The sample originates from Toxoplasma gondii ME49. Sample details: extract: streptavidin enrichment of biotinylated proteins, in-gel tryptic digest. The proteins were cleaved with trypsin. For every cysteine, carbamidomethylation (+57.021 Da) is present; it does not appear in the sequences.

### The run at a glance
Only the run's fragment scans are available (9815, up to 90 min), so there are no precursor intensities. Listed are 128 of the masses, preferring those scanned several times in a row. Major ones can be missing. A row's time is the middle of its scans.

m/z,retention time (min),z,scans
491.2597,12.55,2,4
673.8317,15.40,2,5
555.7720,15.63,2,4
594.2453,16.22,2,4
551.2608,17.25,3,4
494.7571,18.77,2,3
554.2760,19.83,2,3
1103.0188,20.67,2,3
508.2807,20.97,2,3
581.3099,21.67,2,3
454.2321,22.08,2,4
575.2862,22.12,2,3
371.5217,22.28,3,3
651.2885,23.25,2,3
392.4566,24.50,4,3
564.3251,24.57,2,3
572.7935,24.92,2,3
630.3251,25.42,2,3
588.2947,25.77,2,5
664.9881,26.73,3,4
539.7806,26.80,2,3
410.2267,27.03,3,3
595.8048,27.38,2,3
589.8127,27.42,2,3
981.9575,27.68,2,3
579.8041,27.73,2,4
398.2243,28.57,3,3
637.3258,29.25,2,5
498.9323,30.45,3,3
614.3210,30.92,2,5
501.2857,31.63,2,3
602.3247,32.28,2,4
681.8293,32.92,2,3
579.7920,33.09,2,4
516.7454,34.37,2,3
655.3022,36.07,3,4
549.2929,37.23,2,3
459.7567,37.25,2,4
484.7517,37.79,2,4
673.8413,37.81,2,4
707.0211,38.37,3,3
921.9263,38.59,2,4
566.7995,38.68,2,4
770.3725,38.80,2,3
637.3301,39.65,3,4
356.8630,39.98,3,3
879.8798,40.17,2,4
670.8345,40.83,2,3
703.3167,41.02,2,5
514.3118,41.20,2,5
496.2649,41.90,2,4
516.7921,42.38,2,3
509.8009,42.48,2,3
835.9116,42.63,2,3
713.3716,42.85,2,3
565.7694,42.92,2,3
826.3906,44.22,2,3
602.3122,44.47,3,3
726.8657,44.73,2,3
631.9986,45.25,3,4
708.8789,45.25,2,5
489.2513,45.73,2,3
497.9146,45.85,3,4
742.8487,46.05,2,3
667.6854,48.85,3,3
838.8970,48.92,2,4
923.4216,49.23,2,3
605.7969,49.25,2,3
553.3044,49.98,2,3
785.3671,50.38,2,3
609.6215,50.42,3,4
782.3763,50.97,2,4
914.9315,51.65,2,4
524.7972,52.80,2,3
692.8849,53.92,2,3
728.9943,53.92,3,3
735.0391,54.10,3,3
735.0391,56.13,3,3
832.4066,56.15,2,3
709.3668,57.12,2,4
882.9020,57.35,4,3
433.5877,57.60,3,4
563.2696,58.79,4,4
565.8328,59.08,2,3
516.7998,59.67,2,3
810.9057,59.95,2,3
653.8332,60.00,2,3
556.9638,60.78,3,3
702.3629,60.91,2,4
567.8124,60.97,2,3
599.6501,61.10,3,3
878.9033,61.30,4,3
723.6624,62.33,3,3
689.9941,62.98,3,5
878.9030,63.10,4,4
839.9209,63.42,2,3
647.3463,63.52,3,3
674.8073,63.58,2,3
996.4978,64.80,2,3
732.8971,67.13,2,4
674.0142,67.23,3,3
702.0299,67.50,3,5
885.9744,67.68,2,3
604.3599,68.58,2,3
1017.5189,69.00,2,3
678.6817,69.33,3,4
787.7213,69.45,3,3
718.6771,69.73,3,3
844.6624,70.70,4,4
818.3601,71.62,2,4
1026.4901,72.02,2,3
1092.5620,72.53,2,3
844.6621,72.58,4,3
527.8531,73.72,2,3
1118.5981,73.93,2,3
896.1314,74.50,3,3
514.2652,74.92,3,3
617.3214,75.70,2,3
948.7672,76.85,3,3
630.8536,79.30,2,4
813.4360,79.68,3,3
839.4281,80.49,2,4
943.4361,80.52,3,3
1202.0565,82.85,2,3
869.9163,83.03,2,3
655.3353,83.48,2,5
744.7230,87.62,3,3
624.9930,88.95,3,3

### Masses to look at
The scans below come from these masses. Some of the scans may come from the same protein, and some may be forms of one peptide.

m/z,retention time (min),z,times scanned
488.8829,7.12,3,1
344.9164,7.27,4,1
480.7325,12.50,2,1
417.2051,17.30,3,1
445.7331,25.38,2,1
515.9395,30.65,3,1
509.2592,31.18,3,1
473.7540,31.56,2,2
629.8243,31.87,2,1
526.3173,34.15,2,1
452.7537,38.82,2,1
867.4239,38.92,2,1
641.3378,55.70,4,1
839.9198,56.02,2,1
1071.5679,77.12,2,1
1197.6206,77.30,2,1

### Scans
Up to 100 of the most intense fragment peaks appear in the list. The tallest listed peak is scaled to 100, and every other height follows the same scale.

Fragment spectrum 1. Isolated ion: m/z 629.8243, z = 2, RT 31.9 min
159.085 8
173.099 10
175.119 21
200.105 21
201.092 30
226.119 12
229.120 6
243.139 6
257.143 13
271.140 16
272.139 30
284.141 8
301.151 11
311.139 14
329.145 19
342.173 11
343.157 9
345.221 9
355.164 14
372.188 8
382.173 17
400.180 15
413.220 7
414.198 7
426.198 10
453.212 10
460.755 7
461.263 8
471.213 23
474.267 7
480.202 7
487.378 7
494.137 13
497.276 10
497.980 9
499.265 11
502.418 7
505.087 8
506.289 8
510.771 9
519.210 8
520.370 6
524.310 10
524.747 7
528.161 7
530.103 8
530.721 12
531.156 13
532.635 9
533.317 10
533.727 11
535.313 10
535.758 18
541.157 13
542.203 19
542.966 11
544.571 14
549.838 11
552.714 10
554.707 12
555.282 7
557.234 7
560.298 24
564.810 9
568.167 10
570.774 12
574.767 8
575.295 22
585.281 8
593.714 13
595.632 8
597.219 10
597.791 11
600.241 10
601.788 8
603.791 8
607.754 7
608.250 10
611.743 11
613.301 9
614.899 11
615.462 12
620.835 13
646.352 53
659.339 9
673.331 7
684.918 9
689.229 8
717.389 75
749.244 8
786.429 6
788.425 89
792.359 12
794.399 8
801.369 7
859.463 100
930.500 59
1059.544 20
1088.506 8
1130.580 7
ID: GAAEAAAAATEAVR
Estimated probability: 99%
Annotated peaks: y1 175.119, b3 200.105, a4 301.151, b4-H2O 311.139, b4 329.145, y3 345.221, a5 372.188, b5-H2O 382.173, b5 400.180, b6-H2O 453.212, y4 474.267, y6 646.352, y7 717.389, y8 788.425, y9 859.463, y10 930.500, y11 1059.544, y12 1130.580

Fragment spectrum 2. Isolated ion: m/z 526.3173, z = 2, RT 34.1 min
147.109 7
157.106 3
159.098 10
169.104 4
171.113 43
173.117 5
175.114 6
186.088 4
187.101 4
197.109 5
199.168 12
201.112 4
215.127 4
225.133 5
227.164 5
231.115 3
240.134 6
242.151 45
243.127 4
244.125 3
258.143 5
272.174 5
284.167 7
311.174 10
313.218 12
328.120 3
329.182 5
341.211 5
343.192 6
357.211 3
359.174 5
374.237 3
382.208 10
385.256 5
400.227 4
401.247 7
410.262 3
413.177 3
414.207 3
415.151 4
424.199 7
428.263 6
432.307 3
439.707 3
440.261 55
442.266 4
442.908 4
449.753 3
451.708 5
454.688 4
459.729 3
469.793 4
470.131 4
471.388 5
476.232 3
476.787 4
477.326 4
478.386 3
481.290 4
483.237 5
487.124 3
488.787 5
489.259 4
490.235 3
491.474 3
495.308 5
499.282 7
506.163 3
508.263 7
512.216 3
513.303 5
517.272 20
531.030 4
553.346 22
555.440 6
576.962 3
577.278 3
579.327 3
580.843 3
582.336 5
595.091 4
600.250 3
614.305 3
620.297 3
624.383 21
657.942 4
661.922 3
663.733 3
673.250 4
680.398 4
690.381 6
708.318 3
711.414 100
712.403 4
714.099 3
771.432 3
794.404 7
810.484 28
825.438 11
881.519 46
ID: AVAVSALPAPR
Estimated probability: 99%
Annotated peaks: b2 171.113, int AVS-H2O 240.134, b3 242.151, int AVS 258.143, y2 272.174, int AVSA 329.182, int VAVS 357.211, y4 440.261, b6 499.282, y5 553.346, y6 624.383, y7 711.414, y8 810.484, y9 881.519

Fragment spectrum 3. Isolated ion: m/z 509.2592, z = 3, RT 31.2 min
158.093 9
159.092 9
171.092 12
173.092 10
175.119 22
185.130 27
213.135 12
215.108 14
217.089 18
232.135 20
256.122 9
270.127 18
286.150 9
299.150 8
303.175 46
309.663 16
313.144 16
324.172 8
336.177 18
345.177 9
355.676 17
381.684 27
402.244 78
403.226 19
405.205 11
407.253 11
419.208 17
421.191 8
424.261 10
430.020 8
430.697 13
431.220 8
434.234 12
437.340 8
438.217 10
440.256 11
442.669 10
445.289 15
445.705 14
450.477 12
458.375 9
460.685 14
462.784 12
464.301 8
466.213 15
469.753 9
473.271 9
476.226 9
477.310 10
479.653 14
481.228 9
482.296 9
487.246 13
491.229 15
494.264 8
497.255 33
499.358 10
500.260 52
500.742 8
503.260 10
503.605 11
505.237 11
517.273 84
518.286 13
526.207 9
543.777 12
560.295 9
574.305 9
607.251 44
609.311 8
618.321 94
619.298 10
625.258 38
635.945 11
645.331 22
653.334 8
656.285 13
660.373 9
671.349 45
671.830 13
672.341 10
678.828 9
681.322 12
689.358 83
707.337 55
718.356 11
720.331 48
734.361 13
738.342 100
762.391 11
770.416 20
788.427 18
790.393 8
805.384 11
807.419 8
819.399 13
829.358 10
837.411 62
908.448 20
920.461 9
ID: EGSHDVLVATDVAGR
Estimated probability: 99%
Annotated peaks: y1-NH3 158.093, int AT 173.092, y1 175.119, y3-NH3 286.150, y3 303.175, y6++ 309.663, y7-H2O++ 336.177, y4 402.244, b8++ 419.208, precursor-H2O+++ 503.260, y5 517.273, b6-H2O 607.251, y6 618.321, b6 625.258, y7-H2O 671.349, y7 689.358, b7-H2O 720.331, b7 738.342, y8-H2O 770.416, y8 788.427, b8-H2O 819.399, b8 837.411, b9 908.448

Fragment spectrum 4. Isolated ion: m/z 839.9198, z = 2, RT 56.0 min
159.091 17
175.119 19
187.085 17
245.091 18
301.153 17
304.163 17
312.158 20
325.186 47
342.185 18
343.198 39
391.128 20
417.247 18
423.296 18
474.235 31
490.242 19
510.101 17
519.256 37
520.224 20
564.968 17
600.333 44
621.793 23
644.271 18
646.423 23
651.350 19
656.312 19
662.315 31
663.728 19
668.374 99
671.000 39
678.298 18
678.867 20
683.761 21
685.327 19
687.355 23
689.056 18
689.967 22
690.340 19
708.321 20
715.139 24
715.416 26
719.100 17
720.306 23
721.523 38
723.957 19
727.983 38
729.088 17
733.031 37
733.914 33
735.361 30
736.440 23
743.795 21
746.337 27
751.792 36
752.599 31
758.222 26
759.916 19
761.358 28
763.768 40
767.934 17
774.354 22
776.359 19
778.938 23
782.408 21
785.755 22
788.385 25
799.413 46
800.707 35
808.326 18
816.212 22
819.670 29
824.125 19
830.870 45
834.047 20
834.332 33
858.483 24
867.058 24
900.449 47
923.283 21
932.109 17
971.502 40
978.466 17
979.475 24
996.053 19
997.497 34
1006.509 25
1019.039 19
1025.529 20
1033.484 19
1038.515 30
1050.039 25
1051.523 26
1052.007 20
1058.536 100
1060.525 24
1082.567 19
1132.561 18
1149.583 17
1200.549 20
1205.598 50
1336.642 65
ID: LTQMFSATMPPAVER
Estimated probability: 99%
Annotated peaks: y1 175.119, y2 304.163, b3-H2O 325.186, b3 343.198, b4 474.235, y6-NH3 651.350, y6 668.374, y7 799.413, y9 971.502, y10 1058.536, y11 1205.598, y12 1336.642

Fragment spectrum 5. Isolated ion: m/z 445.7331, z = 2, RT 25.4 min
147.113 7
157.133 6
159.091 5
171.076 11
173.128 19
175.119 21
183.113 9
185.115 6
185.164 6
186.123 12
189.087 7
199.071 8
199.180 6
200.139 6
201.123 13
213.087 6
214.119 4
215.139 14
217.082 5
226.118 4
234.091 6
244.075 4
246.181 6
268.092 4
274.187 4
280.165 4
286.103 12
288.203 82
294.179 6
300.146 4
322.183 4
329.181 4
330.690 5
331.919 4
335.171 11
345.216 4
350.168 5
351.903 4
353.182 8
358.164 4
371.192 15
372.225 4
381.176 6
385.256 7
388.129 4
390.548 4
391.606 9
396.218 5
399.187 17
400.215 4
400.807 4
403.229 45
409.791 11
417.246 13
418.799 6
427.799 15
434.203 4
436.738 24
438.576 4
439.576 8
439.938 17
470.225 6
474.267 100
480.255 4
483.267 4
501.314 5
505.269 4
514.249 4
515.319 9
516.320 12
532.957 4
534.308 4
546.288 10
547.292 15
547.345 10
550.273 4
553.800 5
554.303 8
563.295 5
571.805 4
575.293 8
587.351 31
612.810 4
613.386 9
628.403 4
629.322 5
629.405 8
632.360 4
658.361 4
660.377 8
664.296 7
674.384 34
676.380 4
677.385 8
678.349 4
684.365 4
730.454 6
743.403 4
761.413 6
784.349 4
ID: ESSLADLR
Estimated probability: 99%
Annotated peaks: int SL-CO 173.128, y1 175.119, int SL-H2O 183.113, a2 189.087, b2-H2O 199.071, int SL 201.123, b2 217.082, b3-H2O 286.103, y2 288.203, y5++ 294.179, y6-NH3++ 329.181, b4-H2O 399.187, y3 403.229, b5-H2O 470.225, y4 474.267, y5 587.351, y6 674.384, y7-H2O 743.403, y7 761.413

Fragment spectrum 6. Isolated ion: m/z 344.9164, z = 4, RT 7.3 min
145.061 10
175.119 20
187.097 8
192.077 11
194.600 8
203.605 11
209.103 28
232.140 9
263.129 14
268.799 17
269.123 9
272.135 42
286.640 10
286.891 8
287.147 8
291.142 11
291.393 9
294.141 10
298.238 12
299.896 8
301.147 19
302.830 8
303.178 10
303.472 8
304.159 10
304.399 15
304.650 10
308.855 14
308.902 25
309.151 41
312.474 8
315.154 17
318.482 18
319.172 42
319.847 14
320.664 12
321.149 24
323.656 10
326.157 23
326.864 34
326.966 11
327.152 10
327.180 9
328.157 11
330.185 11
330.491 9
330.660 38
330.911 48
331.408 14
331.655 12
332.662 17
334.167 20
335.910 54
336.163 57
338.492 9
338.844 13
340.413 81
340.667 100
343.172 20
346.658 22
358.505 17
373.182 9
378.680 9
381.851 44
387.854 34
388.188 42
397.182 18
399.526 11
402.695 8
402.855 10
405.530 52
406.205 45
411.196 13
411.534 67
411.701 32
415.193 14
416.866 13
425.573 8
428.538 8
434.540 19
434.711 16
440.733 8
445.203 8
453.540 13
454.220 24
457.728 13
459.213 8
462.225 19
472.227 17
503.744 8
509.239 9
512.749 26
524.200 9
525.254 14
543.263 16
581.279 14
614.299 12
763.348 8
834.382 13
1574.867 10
ID: GSAHTTHAAHSSGR
Estimated probability: 99%
Annotated peaks: b2 145.061, y1 175.119, y4-H2O++ 194.600, y4++ 203.605, y2 232.140, y5-H2O++ 263.129, b6-H2O++ 269.123, y5++ 272.135, y11++++ 291.142, y11++++ isotope 291.393, y12++++ 308.902, y3 319.172, y13++++ 330.660, y13++++ isotope 330.911, y7-H2O++ 334.167, precursor-H2O++++ 340.413, precursor-H2O++++ isotope 340.667, y7++ 343.172, b7++ 346.658, y11+++ 387.854, y11+++ isotope 388.188, int SAHT 397.182, y8-H2O++ 402.695, y4 406.205, int AHTT 411.196, y12+++ 411.534, y8++ 411.701, y9++ 462.225, y10-H2O++ 503.744, y10++ 512.749, y5-H2O 525.254, y5 543.263, y11++ 581.279, y6 614.299, b8 763.348, b9 834.382

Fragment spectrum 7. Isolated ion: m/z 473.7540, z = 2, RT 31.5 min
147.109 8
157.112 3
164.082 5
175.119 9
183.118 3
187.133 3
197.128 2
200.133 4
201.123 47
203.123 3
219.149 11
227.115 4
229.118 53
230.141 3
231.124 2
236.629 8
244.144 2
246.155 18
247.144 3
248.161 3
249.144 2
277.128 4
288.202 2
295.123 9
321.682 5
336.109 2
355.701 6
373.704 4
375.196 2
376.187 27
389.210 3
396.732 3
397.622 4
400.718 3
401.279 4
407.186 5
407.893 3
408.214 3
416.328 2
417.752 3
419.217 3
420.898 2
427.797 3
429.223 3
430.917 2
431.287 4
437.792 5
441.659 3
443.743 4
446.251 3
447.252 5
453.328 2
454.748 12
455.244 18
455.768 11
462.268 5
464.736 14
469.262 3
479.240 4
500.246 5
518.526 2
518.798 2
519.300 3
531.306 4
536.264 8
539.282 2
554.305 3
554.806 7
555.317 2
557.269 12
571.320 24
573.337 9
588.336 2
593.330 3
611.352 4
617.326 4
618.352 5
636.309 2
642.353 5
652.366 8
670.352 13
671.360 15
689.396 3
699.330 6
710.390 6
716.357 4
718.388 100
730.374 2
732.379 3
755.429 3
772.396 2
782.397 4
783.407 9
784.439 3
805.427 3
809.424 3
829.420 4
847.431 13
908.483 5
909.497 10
ID: VEFVPEAR
Estimated probability: 99%
Annotated peaks: y1 175.119, int VP 197.128, a2 201.123, int FV-CO 219.149, b2 229.118, y4++ 236.629, y2 246.155, int FV 247.144, y3 375.196, b3 376.187, y5 571.320, y6 718.388, y7-H2O 829.420, y7 847.431

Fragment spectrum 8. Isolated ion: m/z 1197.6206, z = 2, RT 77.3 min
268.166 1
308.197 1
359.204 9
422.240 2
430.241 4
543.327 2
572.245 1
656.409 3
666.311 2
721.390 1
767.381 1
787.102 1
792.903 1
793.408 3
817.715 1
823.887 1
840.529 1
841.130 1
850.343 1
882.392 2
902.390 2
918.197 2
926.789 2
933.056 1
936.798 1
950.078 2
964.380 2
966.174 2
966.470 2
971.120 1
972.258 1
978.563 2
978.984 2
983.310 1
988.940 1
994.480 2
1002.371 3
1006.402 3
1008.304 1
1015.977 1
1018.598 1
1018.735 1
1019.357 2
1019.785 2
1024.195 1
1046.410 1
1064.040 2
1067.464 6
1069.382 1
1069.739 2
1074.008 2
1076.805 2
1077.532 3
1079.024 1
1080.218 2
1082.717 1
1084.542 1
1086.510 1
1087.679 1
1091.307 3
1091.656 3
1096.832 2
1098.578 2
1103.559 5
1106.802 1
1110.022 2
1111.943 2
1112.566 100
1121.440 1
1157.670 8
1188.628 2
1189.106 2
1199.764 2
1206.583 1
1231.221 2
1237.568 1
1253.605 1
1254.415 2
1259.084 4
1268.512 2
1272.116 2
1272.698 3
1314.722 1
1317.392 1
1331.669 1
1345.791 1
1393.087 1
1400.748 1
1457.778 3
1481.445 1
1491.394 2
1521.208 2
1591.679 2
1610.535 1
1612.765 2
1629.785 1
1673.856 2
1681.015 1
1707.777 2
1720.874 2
ID: GLPPLNEDTGQDGPYALILAPSR
Estimated probability: 99%
Annotated peaks: b3 268.166, int LPP 308.197, y3 359.204, int PPLN 422.240, y4 430.241, y5 543.327, y6 656.409, int PPLNED 666.311, b7 721.390, y8 840.529, b10 994.480, y20++ 1064.040, y21-H2O++ 1103.559, y21++ 1112.566, y11 1157.670, precursor-NH3++ 1189.106, b12 1237.568, y12 1272.698, y13 1400.748, y14 1457.778, y16 1673.856

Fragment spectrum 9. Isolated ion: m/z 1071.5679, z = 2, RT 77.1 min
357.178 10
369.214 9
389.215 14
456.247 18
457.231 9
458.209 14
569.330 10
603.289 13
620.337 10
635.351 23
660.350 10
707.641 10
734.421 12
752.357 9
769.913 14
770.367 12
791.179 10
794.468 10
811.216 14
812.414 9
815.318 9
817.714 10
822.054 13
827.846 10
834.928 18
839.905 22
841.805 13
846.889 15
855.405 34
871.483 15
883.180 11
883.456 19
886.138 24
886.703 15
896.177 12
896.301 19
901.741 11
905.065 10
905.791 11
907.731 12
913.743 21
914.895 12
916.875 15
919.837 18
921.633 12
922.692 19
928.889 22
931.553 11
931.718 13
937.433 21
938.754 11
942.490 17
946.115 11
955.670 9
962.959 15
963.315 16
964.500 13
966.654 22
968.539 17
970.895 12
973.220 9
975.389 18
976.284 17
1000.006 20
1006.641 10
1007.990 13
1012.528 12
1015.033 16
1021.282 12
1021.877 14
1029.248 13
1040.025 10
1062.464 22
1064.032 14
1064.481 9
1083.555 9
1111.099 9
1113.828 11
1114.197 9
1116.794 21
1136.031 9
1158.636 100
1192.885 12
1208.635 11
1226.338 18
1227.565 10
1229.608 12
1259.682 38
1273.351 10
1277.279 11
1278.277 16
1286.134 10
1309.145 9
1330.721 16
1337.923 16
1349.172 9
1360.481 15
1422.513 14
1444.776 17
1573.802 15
ID: LQDVLENATPPVMVFVNQK
Estimated probability: 99%
Annotated peaks: b3 357.178, y3 389.215, b4 456.247, int DVLE 457.231, b5 569.330, y5 635.351, y6 734.421, b7 812.414, b8 883.456, y17-NH3++ 942.490, y18++ 1015.033, y10 1158.636, y11 1259.682, y12 1330.721, y13 1444.776, y14 1573.802

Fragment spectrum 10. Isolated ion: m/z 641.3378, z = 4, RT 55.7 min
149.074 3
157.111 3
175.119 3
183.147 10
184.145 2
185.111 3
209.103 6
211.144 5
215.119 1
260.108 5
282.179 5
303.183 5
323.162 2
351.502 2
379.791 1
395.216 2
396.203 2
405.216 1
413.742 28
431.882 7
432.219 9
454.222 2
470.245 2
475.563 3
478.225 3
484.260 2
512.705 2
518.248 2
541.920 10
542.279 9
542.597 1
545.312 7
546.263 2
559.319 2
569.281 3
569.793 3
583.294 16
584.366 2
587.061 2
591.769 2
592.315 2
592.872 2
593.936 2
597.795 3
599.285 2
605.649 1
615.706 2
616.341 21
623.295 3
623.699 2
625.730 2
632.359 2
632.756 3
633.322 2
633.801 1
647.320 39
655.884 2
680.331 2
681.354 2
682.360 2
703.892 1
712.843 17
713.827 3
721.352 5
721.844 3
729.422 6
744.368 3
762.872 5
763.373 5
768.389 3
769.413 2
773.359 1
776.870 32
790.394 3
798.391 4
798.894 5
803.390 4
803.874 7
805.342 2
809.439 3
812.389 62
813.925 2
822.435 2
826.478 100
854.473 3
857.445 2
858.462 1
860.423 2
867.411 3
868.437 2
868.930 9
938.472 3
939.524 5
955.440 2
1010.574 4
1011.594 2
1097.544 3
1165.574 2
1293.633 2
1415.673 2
ID: HANYDRPTPIQMQAIPIALEQR
Estimated probability: 99%
Annotated peaks: y1 175.119, int PI-CO 183.147, b2 209.103, int PI 211.144, int QM 260.108, int AIP 282.179, b9+++ 351.502, y7++ 413.742, b11+++ 431.882, y3 432.219, int PIQM 470.245, b12+++ 475.563, b8++ 478.225, b13+++ 518.248, b10++ 583.294, y5 616.341, b11++ 647.320, b12++ 712.843, y6 729.422, b13++ 776.870, b14-H2O++ 803.390, b14-NH3++ 803.874, b14++ 812.389, y7 826.478, b15-NH3++ 860.423, b15++ 868.930, b8 955.440, b10 1165.574, b11 1293.633

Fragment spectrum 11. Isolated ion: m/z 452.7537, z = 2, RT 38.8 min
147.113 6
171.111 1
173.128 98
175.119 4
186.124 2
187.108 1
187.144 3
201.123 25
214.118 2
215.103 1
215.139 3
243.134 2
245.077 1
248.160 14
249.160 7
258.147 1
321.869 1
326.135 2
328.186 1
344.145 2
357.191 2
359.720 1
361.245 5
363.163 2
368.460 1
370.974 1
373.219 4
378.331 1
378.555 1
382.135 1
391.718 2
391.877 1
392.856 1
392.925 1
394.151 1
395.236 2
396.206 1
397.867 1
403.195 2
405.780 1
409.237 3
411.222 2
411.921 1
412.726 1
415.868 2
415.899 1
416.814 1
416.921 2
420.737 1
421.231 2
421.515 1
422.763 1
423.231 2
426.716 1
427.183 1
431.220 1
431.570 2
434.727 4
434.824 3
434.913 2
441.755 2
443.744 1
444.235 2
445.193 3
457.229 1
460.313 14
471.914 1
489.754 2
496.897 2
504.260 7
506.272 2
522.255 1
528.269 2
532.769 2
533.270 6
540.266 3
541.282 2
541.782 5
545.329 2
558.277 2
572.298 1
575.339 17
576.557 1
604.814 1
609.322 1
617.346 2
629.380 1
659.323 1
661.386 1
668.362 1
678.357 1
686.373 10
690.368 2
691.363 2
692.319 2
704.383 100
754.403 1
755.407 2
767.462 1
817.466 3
ID: SLEDVLTK
Estimated probability: 99%
Annotated peaks: y1 147.113, a2 173.128, int DV-CO 187.108, int LT-CO 187.144, b2 201.123, int DV 215.103, int LT 215.139, int LE 243.134, int ED 245.077, y2 248.160, int EDV-H2O 326.135, int DVL 328.186, int EDV 344.145, y3 361.245, y7++ 409.237, b4-H2O 427.183, precursor-H2O++ 443.744, precursor-NH3++ 444.235, b4 445.193, int LEDV 457.229, y4 460.313, y5 575.339, y6-H2O 686.373, y6 704.383, y7 817.466
Further peaks fit a co-eluting peptide: YINVNHLMPTR/3 at m/z 453.24, with y1 175.119, y3 373.219, y4 504.260, y5 617.346, y6 754.403

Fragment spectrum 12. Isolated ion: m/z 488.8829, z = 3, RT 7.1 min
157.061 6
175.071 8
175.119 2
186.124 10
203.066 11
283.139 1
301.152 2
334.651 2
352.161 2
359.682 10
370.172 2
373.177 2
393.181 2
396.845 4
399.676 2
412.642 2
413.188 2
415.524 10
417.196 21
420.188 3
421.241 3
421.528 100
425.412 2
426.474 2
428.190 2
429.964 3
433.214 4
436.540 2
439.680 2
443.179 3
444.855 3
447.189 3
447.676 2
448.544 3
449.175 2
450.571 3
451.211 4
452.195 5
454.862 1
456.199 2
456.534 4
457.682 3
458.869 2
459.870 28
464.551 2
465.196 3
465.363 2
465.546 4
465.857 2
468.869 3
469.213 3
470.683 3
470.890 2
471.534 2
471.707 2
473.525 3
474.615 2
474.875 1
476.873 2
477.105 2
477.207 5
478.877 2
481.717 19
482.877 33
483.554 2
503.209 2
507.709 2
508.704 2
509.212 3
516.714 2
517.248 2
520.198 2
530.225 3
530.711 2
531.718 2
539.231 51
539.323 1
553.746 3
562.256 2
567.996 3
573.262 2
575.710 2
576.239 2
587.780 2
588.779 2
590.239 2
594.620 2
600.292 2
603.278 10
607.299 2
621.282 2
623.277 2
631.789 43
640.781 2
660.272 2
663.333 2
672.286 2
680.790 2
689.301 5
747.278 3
ID: SDGKDEDREGSGGR
Estimated probability: 99%
Annotated peaks: a2 175.071, y1 175.119, int GK 186.124, b2 203.066, int DGK 301.152, y7++ 359.682, b4-H2O 370.172, y8++ 417.196, y12+++ 421.528, y5 433.214, b8++ 452.195, y13+++ 459.870, y9++ 481.717, precursor-H2O+++ 482.877, b5 503.209, b9-H2O++ 507.709, b9++ 516.714, y10-H2O++ 530.225, y10++ 539.231, y6 562.256, y11++ 603.278, y12-NH3++ 623.277, y12++ 631.789, y13-NH3++ 680.790, y13++ 689.301, b7 747.278

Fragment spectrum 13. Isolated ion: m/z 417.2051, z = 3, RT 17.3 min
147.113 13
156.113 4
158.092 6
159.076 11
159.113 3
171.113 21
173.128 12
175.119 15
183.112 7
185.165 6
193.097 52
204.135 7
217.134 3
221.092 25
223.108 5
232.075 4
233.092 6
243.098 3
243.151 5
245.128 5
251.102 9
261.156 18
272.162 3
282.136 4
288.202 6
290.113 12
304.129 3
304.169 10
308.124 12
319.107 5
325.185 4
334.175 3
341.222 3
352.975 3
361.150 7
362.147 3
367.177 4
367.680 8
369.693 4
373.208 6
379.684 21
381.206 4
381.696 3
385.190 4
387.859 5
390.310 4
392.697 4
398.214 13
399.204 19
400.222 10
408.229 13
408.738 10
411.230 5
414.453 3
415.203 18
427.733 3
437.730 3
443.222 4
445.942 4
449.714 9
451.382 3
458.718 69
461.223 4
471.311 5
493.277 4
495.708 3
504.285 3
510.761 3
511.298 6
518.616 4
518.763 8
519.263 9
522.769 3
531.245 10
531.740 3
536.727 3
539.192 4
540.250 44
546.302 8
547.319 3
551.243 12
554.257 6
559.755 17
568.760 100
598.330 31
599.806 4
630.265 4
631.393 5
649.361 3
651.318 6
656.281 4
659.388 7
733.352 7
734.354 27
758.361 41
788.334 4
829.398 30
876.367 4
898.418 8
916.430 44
ID: LGYSACSLHGGK
Estimated probability: 99%
Annotated peaks: y1 147.113, int SA 159.076, b2 171.113, int GY-CO 193.097, y2 204.135, int GY 221.092, int YS-CO 223.108, int AC 232.075, int YS-H2O 233.092, int YS 251.102, y3 261.156, int GYS-H2O 290.113, int GYS 308.124, int SAC 319.107, b3 334.175, y7++ 379.684, y4 398.214, y8++ 415.203, y9-H2O++ 449.714, y9++ 458.718, y5 511.298, y10-H2O++ 531.245, y10-NH3++ 531.740, y10++ 540.250, y11-H2O++ 559.755, y11++ 568.760, y6 598.330, y7 758.361, y8 829.398, y9-H2O 898.418, y9 916.430

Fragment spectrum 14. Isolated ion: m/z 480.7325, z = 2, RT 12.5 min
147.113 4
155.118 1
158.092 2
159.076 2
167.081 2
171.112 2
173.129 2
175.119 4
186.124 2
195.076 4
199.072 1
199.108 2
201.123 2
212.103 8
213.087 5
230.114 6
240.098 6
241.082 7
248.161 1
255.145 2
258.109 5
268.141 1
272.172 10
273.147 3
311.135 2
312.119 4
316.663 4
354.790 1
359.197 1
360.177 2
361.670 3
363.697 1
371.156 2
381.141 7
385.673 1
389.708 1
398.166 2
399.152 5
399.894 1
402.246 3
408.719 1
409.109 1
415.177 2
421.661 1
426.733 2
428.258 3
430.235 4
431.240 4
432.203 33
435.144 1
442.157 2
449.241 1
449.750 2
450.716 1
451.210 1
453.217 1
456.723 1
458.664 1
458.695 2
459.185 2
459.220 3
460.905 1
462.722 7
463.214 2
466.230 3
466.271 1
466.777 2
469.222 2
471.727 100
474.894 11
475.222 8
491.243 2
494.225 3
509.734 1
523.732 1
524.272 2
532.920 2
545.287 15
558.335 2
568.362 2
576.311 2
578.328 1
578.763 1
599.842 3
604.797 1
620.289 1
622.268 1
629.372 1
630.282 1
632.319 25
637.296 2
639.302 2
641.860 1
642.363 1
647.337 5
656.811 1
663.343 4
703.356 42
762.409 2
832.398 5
ID: QEASICPR
Estimated probability: 99%
Annotated peaks: y1-NH3 158.092, int AS 159.076, int SI-CO 173.129, y1 175.119, int SI 201.123, a2 230.114, b2-H2O 240.098, b2-NH3 241.082, y2-NH3 255.145, b2 258.109, y2 272.172, y4++ 273.147, b3-H2O 311.135, b3-NH3 312.119, y5++ 316.663, b4-H2O 398.166, b4-NH3 399.152, y3-NH3 415.177, y3 432.203, precursor-H2O++ 471.727, y4 545.287, y5 632.319, y6 703.356, y7 832.398

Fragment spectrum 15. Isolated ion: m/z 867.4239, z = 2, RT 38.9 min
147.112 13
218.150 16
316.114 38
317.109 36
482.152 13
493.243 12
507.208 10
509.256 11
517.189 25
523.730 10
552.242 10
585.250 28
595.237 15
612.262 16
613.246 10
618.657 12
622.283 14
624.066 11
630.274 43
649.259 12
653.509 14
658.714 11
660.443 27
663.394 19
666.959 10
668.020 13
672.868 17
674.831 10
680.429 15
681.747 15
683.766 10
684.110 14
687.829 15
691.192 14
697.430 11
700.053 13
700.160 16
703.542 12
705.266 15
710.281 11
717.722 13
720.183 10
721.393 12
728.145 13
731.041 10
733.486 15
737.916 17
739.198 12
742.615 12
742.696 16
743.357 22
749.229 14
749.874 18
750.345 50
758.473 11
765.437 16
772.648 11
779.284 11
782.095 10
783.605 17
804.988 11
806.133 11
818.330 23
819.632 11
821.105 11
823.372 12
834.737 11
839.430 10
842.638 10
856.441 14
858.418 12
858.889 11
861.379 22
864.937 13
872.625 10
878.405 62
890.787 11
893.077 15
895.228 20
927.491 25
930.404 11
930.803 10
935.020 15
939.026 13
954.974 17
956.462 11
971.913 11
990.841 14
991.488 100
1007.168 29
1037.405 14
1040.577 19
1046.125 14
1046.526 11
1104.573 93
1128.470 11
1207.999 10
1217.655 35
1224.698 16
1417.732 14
ID: SNDEALILQQEM[Oxidation]QAK
Estimated probability: 99%
Annotated peaks: y1 147.112, y2 218.150, int DEA 316.114, b3 317.109, y4 493.243, b5 517.189, b6-H2O 612.262, b6-NH3 613.246, y5 622.283, b6 630.274, b7 743.357, y6 750.345, b8 856.441, precursor-H2O++ 858.418, y7-NH3 861.379, y7 878.405, y8-CH4SO 927.491, y8 991.488, y9-CH4SO 1040.577, y9 1104.573, y10 1217.655, y11-CH4SO 1224.698, y12 1417.732

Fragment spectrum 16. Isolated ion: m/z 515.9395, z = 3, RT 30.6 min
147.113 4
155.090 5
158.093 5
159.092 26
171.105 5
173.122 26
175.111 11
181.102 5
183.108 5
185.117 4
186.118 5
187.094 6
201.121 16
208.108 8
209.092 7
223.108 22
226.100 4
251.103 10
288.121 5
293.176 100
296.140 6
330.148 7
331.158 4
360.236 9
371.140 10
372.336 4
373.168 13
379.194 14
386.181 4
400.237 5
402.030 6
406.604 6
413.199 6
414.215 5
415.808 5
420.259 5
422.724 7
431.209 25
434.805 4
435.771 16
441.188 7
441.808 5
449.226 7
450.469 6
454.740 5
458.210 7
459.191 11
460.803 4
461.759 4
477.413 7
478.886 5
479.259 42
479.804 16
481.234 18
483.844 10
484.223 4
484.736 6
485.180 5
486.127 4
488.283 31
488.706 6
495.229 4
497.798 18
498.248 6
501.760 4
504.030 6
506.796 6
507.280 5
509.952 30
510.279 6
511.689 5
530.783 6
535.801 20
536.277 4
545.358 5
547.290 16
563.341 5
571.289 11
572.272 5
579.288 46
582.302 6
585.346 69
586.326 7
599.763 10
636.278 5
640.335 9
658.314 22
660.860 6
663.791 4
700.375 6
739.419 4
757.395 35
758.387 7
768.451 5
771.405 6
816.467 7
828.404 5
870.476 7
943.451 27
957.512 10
ID: QPSYISIGDPGAGKR
Estimated probability: 99%
Annotated peaks: y1-NH3 158.093, b2-H2O 208.108, b2-NH3 209.092, y6++ 293.176, y3 360.236, int SIGD 373.168, b4-NH3 459.191, y10++ 479.259, y11++ 535.801, b5-H2O 571.289, b5-NH3 572.272, y6 585.346, b6-H2O 658.314, y7 700.375, y8 757.395, b7-H2O 771.405, y9 870.476, b9-H2O 943.451, y10 957.512

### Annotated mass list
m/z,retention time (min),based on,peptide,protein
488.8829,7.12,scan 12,SDGKDEDREGSGGR,RNA helicase (S8GUE5)
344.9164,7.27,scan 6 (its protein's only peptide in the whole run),GSAHTTHAAHSSGR,AP2III2 (rests on one peptide)
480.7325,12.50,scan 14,QEASICPR,RNA helicase (S8GUE5)
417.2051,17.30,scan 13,LGYSACSLHGGK,RNA helicase (S8GUE5)
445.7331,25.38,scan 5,ESSLADLR,RNA helicase (S8GUE5)
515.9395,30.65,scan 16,QPSYISIGDPGAGKR,RNA helicase (S8GUE5)
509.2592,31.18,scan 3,EGSHDVLVATDVAGR,RNA helicase (S8GUE5)
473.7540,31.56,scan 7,VEFVPEAR,RNA helicase (S8GUE5)
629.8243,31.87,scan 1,GAAEAAAAATEAVR,RNA helicase (S8GUE5)
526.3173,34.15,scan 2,AVAVSALPAPR,RNA helicase (S8GUE5)
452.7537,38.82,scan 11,SLEDVLTK,RNA helicase (S8GUE5)
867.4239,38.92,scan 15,SNDEALILQQEM[Oxidation]QAK,RNA helicase (S8GUE5)
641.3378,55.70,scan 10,HANYDRPTPIQMQAIPIALEQR,RNA helicase (S8GUE5)
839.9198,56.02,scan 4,LTQMFSATMPPAVER,RNA helicase (S8GUE5)
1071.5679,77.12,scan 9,LQDVLENATPPVMVFVNQK,RNA helicase (S8GUE5)
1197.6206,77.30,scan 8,GLPPLNEDTGQDGPYALILAPSR,RNA helicase (S8GUE5)

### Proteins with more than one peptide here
- Scans 1, 2, 3, 4, 5, 7, 8, 9, 10, 11, 12, 13, 14, 15 and 16: 15 peptides of RNA helicase (TGME49_298020, S8GUE5). These scans cover residues 105-115, 207-214, 358-371, 423-430, 547-554, 667-680, 754-775, 801-823, 922-936, 944-958, 966-980, 986-993, 998-1016, 1029-1040 and 1054-1068 of its 1158 residues.